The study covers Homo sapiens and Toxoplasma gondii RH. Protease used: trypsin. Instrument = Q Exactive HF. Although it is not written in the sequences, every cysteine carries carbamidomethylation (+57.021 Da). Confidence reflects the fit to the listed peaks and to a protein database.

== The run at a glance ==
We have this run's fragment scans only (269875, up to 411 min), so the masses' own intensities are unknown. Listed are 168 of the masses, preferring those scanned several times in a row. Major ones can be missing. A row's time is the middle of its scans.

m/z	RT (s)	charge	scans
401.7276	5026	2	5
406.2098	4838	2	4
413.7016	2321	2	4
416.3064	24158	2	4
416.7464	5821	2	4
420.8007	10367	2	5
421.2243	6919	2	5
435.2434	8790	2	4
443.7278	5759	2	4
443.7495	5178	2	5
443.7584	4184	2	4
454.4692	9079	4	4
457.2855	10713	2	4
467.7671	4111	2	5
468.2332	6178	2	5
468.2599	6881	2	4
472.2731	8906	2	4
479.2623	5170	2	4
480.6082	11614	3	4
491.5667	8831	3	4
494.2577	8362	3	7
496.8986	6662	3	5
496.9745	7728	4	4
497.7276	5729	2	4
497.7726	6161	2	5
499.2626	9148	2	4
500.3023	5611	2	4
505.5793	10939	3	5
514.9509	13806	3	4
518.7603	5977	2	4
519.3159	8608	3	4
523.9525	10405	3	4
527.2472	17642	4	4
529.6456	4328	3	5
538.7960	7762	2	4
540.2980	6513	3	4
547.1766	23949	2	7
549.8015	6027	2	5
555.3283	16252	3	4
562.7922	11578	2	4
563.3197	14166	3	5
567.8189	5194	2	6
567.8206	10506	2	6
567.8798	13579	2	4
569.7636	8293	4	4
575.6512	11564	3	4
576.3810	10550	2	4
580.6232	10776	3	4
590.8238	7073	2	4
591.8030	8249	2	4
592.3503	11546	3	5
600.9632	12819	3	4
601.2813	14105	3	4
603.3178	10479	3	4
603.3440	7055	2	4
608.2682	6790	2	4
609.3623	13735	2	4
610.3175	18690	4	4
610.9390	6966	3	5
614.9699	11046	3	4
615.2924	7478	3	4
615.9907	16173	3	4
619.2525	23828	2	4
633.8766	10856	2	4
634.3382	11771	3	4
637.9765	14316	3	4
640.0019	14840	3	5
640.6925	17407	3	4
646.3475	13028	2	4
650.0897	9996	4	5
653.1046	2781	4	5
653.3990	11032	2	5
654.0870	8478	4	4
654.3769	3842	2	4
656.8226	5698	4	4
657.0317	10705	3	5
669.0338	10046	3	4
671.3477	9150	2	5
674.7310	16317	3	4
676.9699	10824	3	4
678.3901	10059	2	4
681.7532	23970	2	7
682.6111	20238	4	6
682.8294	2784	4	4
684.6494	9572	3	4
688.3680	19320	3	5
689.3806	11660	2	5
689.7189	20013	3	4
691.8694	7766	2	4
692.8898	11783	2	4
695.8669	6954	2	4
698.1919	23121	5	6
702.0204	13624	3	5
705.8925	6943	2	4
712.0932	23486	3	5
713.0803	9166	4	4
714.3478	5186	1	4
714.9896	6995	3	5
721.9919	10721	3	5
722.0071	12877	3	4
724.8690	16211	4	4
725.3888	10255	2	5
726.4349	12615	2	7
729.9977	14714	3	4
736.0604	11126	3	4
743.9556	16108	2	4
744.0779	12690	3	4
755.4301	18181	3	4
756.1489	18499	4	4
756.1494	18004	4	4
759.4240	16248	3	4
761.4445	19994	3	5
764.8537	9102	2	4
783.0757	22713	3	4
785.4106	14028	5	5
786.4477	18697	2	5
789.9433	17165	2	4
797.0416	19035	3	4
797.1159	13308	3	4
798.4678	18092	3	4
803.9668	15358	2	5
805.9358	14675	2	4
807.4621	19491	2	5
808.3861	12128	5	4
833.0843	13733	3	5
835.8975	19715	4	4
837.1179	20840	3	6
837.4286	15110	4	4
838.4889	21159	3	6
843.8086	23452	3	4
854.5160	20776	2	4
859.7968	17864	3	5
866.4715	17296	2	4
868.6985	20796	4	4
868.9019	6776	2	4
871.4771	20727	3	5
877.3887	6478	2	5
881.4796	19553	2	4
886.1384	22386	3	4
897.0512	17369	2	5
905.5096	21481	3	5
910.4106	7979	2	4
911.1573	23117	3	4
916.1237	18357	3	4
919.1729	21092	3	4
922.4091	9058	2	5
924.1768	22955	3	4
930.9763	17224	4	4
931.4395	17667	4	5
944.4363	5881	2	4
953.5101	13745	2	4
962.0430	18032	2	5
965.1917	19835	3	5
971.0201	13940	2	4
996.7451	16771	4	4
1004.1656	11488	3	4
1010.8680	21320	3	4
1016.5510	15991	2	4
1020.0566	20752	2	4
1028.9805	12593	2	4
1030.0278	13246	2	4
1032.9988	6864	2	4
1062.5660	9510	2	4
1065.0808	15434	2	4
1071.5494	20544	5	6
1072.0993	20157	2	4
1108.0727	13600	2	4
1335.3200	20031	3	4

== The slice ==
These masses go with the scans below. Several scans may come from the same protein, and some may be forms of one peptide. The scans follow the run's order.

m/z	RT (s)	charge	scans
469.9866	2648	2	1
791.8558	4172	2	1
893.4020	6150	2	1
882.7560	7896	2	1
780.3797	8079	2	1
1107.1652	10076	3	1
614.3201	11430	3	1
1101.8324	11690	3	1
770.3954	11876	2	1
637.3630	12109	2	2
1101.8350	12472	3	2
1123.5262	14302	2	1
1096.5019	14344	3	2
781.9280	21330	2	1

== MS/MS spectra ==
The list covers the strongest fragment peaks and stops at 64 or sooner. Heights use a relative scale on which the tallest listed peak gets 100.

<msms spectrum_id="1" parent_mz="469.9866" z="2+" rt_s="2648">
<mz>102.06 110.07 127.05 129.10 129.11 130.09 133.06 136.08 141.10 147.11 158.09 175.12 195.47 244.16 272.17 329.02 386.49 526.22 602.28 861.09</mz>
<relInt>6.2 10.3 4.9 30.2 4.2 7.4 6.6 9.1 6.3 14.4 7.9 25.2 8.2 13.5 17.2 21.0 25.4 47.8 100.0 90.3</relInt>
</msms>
Candidate sequences: none found

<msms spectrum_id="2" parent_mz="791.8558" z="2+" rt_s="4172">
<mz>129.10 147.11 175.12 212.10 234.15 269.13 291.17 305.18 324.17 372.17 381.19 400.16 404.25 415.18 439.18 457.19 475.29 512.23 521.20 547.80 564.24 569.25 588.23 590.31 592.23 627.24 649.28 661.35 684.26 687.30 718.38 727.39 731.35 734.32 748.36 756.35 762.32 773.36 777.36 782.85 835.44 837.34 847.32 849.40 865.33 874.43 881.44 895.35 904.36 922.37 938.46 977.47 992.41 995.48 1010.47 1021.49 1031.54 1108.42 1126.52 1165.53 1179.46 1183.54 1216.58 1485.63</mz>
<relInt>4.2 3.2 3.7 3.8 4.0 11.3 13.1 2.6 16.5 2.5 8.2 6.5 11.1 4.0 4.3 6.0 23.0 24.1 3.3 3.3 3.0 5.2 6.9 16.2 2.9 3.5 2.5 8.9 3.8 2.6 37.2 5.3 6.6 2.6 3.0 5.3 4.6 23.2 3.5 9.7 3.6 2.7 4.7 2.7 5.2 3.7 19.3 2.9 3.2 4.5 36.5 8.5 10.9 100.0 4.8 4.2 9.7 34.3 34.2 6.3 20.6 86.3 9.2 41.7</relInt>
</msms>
Candidate sequences:
1. PGGGMGMGGYGADALGSK (highly likely)
Peak assignments: 147.11 [y1 +K], 234.15 [y2 +S], 291.17 [y3 +G], 404.25 [y4 +L], 475.29 [y5 +A], 590.31 [y6 +D], 661.35 [y7 +A], 718.38 [y8 +G], 881.44 [y9 +Y], 938.46 [y10 +G], 995.48 [y11 +G], 1126.52 [y12 +M], 1183.54 [y13 +G], 212.10 [b3 +PGG], 269.13 [b4 +G], 400.16 [b5 +M], 457.19 [b6 +G], 588.23 [b7 +M], 865.33 [b10 +GGY], 1108.42 [b13 +GAD], 1179.46 [b14 +A], 129.10 [y1-H2O], 977.47 [y11-H2O], 1165.53 [y13-H2O], 649.28 [y14-NH3 2+], 734.32 [y17-H2O 2+], 439.18 [b6-H2O], 627.24 [b8-H2O], 684.26 [b9-H2O], 847.32 [b10-H2O], 837.34 [a10], 782.85 [precursor-H2O 2+]

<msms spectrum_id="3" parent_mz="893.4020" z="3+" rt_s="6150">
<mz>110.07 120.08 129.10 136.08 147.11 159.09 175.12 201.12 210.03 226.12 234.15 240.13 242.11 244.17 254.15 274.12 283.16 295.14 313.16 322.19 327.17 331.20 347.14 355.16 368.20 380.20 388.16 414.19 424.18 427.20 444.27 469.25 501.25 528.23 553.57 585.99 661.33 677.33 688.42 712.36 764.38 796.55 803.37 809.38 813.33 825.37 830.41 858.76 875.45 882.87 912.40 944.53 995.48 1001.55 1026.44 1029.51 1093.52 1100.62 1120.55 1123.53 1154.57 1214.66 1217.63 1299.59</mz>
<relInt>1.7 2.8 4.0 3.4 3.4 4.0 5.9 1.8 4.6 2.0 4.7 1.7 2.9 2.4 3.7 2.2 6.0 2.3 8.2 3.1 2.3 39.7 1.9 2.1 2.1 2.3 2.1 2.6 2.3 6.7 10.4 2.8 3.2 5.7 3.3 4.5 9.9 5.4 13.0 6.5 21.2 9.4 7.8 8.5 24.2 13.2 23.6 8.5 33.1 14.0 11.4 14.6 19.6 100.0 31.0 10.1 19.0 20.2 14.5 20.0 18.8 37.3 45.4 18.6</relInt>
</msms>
Candidate sequences: none found
Part of the spectrum fits: EEPSQNVGNAAGPLVFR, 2+, precursor 892.95. Ions: 175.12 [y1], 322.19 [y2], 688.42 [y6], 944.53 [y9], 1001.55 [y10], 1026.44 [b10], 1100.62 [y11], 1214.66 [y12]

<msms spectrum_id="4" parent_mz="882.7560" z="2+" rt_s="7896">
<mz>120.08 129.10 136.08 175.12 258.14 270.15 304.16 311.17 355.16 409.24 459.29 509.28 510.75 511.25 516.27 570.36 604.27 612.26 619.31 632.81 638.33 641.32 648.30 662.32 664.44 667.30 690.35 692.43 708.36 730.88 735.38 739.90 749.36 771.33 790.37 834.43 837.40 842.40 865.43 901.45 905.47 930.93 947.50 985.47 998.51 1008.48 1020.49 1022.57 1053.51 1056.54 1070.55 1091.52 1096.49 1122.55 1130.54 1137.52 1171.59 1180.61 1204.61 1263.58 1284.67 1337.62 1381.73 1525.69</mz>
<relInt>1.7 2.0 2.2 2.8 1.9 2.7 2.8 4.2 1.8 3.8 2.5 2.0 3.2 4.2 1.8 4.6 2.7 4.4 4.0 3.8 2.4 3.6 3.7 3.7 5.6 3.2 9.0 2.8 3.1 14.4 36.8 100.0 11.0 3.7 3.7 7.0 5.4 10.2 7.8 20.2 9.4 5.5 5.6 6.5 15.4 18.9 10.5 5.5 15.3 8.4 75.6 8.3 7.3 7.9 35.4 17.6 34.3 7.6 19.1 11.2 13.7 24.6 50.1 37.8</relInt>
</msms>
Candidate sequences: no peptide assigned

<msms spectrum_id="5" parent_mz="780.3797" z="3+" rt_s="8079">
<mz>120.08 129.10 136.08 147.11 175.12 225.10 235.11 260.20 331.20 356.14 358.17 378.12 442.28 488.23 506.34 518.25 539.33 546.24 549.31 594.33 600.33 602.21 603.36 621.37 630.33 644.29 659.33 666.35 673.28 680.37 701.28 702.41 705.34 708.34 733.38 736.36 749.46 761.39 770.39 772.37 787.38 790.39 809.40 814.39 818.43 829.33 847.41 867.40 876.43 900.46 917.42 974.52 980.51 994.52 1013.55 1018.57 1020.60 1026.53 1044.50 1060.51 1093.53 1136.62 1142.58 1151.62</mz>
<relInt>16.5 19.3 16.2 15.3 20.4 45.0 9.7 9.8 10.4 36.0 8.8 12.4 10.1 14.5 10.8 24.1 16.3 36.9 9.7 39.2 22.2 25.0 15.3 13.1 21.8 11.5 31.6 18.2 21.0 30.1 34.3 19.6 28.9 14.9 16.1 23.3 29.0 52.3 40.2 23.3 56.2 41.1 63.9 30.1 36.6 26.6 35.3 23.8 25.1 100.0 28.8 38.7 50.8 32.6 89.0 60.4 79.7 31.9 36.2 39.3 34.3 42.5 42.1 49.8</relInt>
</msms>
Candidate sequences: unknown

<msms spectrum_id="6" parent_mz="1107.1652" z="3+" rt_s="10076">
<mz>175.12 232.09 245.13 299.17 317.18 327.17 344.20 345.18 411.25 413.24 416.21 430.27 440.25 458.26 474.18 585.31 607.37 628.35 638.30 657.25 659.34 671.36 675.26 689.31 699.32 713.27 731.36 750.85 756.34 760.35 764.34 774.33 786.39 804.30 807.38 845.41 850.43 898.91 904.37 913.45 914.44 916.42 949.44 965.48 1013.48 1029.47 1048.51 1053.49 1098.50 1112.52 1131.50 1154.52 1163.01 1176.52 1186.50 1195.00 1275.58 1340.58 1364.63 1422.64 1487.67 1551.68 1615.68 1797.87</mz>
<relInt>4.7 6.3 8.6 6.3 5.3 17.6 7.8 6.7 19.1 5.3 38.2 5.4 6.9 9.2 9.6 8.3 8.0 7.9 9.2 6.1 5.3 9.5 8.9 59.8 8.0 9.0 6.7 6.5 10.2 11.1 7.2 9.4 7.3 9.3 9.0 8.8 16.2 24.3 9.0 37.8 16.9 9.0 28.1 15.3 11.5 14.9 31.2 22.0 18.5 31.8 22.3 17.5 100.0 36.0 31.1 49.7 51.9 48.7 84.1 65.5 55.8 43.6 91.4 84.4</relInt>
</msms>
Candidate sequences:
1. SGSLLSGDLTPSSSDNSVEFYM[Oxidation]DQDM[Oxidation]IHVR (highly likely)
Peak assignments: 175.12 [y1 +R], 411.25 [y3 +HV], 671.36 [y5 +M[Oxidation]I], 786.39 [y6 +D], 914.44 [y7 +Q], 1029.47 [y8 +D], 1176.52 [y9 +M[Oxidation]], 1615.68 [y12 +EFY], 1195.00 [y20 2+], 232.09 [b3 +SGS], 345.18 [b4 +L], 458.26 [b5 +L], 607.37 [y5-CH4SO], 965.48 [y8-CH4SO], 1112.52 [y9-CH4SO], 1275.58 [y10-CH4SO], 1422.64 [y11-CH4SO], 1551.68 [y12-CH4SO], 1163.01 [y20-CH4SO 2+], 1186.50 [y20-NH3 2+], 327.17 [b4-H2O], 440.25 [b5-H2O], 699.32 [b8-H2O], 913.45 [b10-H2O], 317.18 [a4], 430.27 [a5], 474.18 [PSSSD internal]

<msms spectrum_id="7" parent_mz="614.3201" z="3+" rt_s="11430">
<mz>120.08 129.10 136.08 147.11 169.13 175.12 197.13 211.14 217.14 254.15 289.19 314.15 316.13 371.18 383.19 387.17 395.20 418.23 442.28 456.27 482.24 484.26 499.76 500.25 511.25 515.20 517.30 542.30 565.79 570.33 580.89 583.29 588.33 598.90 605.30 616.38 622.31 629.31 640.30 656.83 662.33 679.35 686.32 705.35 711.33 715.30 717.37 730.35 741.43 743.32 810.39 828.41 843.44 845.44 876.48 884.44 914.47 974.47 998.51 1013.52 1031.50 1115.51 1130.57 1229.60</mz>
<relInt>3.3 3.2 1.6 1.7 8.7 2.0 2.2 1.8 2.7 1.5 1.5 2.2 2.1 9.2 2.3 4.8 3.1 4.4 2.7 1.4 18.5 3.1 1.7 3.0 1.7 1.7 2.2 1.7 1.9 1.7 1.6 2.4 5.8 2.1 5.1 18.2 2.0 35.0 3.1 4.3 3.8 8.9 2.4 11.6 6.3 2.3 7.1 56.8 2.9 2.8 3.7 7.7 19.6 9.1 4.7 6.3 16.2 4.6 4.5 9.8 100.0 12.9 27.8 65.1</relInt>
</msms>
Candidate sequences:
1. CPLLKPW[Dioxidation]ALTFSYGR (highly likely)
Peak assignments: 175.12 [y1 +R], 395.20 [y3 +YG], 482.24 [y4 +S], 629.31 [y5 +F], 730.35 [y6 +T], 843.44 [y7 +L], 914.47 [y8 +A], 1229.60 [y10 +PW[Dioxidation]], 679.35 [y11 2+ +K], 371.18 [b3 +CPL], 484.26 [b4 +L], 998.51 [b8], 499.76 [b8 2+], 1115.51 [y9-NH3], 456.27 [a4], 211.14 [PL internal], 316.13 [PW[Dioxidation] internal], 387.17 [PW[Dioxidation]A internal], 500.25 [PW[Dioxidation]AL internal], 120.08 [immonium F], 136.08 [immonium Y]

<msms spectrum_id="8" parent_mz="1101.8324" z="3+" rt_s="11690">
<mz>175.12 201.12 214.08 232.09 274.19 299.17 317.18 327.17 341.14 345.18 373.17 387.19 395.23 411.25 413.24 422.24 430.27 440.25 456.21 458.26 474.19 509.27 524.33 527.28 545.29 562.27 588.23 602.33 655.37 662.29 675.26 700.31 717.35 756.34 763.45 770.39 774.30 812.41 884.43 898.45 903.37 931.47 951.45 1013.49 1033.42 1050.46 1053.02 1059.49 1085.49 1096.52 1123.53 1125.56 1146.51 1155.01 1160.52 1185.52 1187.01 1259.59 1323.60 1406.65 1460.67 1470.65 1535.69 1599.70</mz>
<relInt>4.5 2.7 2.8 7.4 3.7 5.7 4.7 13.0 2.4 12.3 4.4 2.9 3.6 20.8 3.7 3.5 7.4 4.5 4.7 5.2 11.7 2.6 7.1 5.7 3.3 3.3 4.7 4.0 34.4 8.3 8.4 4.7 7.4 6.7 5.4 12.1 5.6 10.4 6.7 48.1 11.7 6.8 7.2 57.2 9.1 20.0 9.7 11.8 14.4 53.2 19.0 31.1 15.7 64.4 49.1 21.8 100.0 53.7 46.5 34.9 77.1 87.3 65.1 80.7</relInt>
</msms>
Against scan 6, this peptide measures about 16.00 Da lighter. Recurring here: scan 6's b3, b4, b5, y1 and y3. Moved by the same mass: that scan's y5 to 655.37, y6 to 770.39, y7 to 898.45, y8 to 1013.49, y9 to 1160.52.
Candidate sequences:
1. SGSLLSGDLTPSSSDNSVEFYM[Oxidation]DQDMIHVR (almost certain)
Peak assignments: 175.12 [y1 +R], 274.19 [y2 +V], 411.25 [y3 +H], 524.33 [y4 +I], 655.37 [y5 +M], 770.39 [y6 +D], 898.45 [y7 +Q], 1013.49 [y8 +D], 1160.52 [y9 +M[Oxidation]], 1323.60 [y10 +Y], 662.29 [y10 2+], 1470.65 [y11 +F], 1599.70 [y12 +E], 1187.01 [y20 2+], 232.09 [b3 +SGS], 345.18 [b4 +L], 458.26 [b5 +L], 545.29 [b6 +S], 717.35 [b8 +GD], 931.47 [b10 +LT], 1096.52 [y9-CH4SO], 1259.59 [y10-CH4SO], 1406.65 [y11-CH4SO], 1155.01 [y20-CH4SO 2+], 214.08 [b3-H2O], 327.17 [b4-H2O], 440.25 [b5-H2O], 527.28 [b6-H2O], 812.41 [b9-H2O], 317.18 [a4], 430.27 [a5], 201.12 [SL internal], 373.17 [LSGD internal], 387.19 [GDLT internal], 588.23 [PSSSDN internal]

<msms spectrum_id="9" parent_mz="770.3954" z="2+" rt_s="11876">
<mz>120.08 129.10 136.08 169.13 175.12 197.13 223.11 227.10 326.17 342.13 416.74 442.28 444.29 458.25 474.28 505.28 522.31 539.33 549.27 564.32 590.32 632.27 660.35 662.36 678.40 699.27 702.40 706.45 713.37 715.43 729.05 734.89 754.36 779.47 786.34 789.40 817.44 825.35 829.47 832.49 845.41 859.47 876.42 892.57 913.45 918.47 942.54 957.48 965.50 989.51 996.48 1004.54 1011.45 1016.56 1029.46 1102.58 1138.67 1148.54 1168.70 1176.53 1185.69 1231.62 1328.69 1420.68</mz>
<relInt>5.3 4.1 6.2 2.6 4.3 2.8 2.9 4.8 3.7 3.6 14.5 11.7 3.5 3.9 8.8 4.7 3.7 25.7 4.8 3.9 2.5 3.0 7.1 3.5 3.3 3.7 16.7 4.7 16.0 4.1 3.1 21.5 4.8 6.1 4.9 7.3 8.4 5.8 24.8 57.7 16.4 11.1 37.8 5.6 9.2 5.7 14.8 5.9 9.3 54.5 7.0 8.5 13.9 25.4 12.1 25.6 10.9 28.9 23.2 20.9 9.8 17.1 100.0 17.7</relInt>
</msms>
Candidate sequences:
1. NPPEILSEADLWR (almost certain)
Peak assignments: 175.12 [y1 +R], 474.28 [y3 +LW], 660.35 [y5 +AD], 876.42 [y7 +SE], 989.51 [y8 +L], 1102.58 [y9 +I], 1328.69 [y11 +PE], 713.37 [y12 2+ +P]

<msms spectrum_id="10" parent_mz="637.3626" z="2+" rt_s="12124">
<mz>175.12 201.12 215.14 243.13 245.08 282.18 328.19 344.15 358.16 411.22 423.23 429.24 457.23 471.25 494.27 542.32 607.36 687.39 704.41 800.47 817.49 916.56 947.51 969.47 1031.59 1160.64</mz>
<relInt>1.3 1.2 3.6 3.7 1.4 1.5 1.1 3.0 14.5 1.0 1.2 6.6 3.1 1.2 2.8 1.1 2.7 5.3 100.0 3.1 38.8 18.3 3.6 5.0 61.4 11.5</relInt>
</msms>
Candidate sequences:
1. LEDVLPLAFTR (almost certain)
Peak assignments: 175.12 [y1 +R], 423.23 [y3 +FT], 494.27 [y4 +A], 607.36 [y5 +L], 704.41 [y6 +P], 817.49 [y7 +L], 916.56 [y8 +V], 1031.59 [y9 +D], 1160.64 [y10 +E], 243.13 [b2 +LE], 358.16 [b3 +D], 457.23 [b4 +V], 687.39 [y6-NH3], 800.47 [y7-NH3], 215.14 [a2], 429.24 [a4], 245.08 [ED internal], 282.18 [PLA internal], 328.19 [DVL internal], 344.15 [EDV internal]

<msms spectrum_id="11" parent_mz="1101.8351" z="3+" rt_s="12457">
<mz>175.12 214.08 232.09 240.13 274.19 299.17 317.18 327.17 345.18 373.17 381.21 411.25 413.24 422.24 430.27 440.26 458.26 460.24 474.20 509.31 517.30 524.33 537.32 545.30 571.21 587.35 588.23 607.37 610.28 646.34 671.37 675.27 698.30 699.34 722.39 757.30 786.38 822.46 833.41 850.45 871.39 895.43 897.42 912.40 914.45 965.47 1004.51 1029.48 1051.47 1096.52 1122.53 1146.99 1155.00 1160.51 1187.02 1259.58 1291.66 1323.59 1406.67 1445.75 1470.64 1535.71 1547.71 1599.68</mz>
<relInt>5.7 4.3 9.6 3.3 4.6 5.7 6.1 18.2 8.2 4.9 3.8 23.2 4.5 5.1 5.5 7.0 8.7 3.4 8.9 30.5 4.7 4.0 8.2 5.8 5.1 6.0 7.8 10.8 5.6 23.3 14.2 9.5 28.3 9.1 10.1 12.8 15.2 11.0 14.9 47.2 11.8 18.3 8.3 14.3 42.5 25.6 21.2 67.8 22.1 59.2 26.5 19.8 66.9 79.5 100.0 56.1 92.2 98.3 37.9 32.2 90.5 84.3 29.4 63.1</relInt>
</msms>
The same precursor as scan 8, but 13 min later. A modification may sit on another residue here, which would move the fragments between the two sites. Recurring here: that scan's y2, y3, y4, y9, y10, y11, y12 and y20 2+.
Candidate sequences:
1. SGSLLSGDLTPSSSDNSVEFYMDQDM[Oxidation]IHVR (almost certain)
Peak assignments: 175.12 [y1 +R], 274.19 [y2 +V], 411.25 [y3 +H], 524.33 [y4 +I], 671.37 [y5 +M[Oxidation]], 786.38 [y6 +D], 914.45 [y7 +Q], 1029.48 [y8 +D], 1160.51 [y9 +M], 1323.59 [y10 +Y], 1470.64 [y11 +F], 1599.68 [y12 +E], 1187.02 [y20 2+], 232.09 [b3 +SGS], 345.18 [b4 +L], 458.26 [b5 +L], 545.30 [b6 +S], 607.37 [y5-CH4SO], 722.39 [y6-CH4SO], 897.42 [y7-NH3], 1096.52 [y9-CH4SO], 1259.58 [y10-CH4SO], 214.08 [b3-H2O], 327.17 [b4-H2O], 440.26 [b5-H2O], 699.34 [b8-H2O], 317.18 [a4], 430.27 [a5], 588.23 [PSSSDN internal]

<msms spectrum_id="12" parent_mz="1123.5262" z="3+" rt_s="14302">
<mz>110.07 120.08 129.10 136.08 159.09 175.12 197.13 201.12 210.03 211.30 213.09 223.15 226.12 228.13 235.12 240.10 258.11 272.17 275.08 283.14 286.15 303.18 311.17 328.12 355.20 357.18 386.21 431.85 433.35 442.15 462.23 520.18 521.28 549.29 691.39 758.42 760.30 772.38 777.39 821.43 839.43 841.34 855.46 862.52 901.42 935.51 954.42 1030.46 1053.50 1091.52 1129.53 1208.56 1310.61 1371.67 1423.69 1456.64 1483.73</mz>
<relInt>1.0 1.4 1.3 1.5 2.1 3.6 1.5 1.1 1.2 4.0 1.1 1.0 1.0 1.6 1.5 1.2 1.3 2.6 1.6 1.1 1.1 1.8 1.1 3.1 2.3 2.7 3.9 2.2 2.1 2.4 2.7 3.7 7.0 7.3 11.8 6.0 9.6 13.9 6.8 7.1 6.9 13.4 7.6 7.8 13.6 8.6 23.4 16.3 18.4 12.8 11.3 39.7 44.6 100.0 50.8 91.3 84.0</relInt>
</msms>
Candidate sequences:
1. VQEIPHEGTFGDIVWSDPDDVEEWAENPR picked at isotope +2 (highly likely)
Peak assignments: 175.12 [y1 +R], 272.17 [y2 +P], 386.21 [y3 +N], 772.38 [y6 +WAE], 901.42 [y7 +E], 1030.46 [y8 +E], 1129.53 [y9 +V], 1456.64 [y12 +PDD], 228.13 [b2 +VQ], 357.18 [b3 +E], 1310.61 [b12], 1423.69 [b13 +I], 328.12 [DPD internal], 110.07 [immonium H], 120.08 [immonium F], 159.09 [immonium W]

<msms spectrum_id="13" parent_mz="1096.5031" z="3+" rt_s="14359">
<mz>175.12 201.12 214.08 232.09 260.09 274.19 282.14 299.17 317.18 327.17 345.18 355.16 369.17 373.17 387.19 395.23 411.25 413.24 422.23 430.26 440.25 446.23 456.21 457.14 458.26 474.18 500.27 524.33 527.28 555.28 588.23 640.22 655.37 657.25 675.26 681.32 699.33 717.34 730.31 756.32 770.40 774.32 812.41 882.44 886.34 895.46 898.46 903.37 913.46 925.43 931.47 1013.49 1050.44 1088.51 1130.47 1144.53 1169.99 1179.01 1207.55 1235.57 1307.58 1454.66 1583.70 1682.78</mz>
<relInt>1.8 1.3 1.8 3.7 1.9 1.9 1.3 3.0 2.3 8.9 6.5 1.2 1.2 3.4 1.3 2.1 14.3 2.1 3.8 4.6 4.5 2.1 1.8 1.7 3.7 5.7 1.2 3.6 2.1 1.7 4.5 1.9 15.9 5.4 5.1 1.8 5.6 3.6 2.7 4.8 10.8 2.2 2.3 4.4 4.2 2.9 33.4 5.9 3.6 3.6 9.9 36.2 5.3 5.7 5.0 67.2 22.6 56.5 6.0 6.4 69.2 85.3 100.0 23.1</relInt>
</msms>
Against scan 8, the neutral mass is about 15.99 Da lighter. The peaks in common include that scan's y1, y2, y3, y4, y5, y6, y7 and y8. Moved by the same mass, divided by the ion's charge: that scan's y9 to 1144.53, y10 to 1307.58, y11 to 1454.66, y12 to 1583.70, y20 2+ to 1179.01.
Candidate sequences:
1. SGSLLSGDLTPSSSDNSVEFYMDQDMIHVR (almost certain)
Peak assignments: 175.12 [y1 +R], 274.19 [y2 +V], 411.25 [y3 +H], 524.33 [y4 +I], 655.37 [y5 +M], 770.40 [y6 +D], 898.46 [y7 +Q], 1013.49 [y8 +D], 1144.53 [y9 +M], 1307.58 [y10 +Y], 1454.66 [y11 +F], 1583.70 [y12 +E], 1682.78 [y13 +V], 1130.47 [y19 2+], 1179.01 [y20 2+ +P], 232.09 [b3 +SGS], 345.18 [b4 +L], 458.26 [b5 +L], 717.34 [b8 +SGD], 931.47 [b10 +LT], 1169.99 [y20-H2O 2+], 214.08 [b3-H2O], 327.17 [b4-H2O], 440.25 [b5-H2O], 527.28 [b6-H2O], 699.33 [b8-H2O], 812.41 [b9-H2O], 913.46 [b10-H2O], 317.18 [a4], 430.26 [a5], 201.12 [SL internal], 260.09 [SGD internal], 373.17 [LSGD internal], 387.19 [GDLT internal], 588.23 [PSSSDN internal]

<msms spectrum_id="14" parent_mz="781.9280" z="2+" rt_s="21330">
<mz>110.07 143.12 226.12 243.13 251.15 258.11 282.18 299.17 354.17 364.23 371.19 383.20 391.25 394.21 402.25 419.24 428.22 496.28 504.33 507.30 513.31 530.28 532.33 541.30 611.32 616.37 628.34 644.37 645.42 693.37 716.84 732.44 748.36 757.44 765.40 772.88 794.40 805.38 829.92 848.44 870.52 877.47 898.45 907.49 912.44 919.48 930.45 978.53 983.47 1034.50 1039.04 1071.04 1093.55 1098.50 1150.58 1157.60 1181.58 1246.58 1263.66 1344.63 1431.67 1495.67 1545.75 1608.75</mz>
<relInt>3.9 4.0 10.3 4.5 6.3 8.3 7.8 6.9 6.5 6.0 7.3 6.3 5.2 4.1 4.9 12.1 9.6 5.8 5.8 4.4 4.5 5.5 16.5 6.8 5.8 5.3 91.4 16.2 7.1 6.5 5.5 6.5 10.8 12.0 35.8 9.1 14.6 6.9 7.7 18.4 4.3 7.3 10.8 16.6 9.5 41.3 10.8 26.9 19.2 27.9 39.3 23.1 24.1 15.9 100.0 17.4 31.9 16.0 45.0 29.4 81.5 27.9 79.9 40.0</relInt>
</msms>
Candidate sequences:
1. LSVIGDAIEEFLTR (highly likely)
Peak assignments: 794.40 [y6], 907.49 [y7 +I], 978.53 [y8 +A], 1093.55 [y9 +D], 1150.58 [y10 +G], 1263.66 [y11 +I], 282.18 [b3-H2O]

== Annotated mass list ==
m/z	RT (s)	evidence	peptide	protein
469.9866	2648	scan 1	unknown	-
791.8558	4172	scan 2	PGGGMGMGGYGADALGSK	-
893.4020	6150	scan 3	unknown	-
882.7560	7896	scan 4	unknown	-
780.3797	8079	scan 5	unknown	-
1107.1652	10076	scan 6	SGSLLSGDLTPSSSDNSVEFYM[Oxidation]DQDM[Oxidation]IHVR	Eukaryotic translation initiation factor 3 subunit L (B9PFX5)
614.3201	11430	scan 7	CPLLKPW[Dioxidation]ALTFSYGR	ALDOA
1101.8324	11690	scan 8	SGSLLSGDLTPSSSDNSVEFYM[Oxidation]DQDMIHVR	Eukaryotic translation initiation factor 3 subunit L (B9PFX5)
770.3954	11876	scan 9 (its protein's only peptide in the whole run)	NPPEILSEADLWR	Serine/threonine-protein phosphatase (B9QQ26) (rests on one peptide)
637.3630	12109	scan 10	LEDVLPLAFTR	HP1BP3
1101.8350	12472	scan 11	SGSLLSGDLTPSSSDNSVEFYMDQDM[Oxidation]IHVR	Eukaryotic translation initiation factor 3 subunit L (B9PFX5)
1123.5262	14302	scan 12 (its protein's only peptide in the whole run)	VQEIPHEGTFGDIVWSDPDDVEEWAENPR picked at isotope +2	Serine/threonine-protein phosphatase (B9QQ26) (rests on one peptide)
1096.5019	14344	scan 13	SGSLLSGDLTPSSSDNSVEFYMDQDMIHVR	Eukaryotic translation initiation factor 3 subunit L (B9PFX5)
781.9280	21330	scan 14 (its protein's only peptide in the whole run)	LSVIGDAIEEFLTR	Methionine aminopeptidase (V4Z2H4) (rests on one peptide)

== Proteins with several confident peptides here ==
- Scans 9 and 12: 2 peptides of Serine/threonine-protein phosphatase (BN1205_042330, B9QQ26, Toxoplasma gondii). These scans cover residues 606-618 and 774-802 of its 898 residues.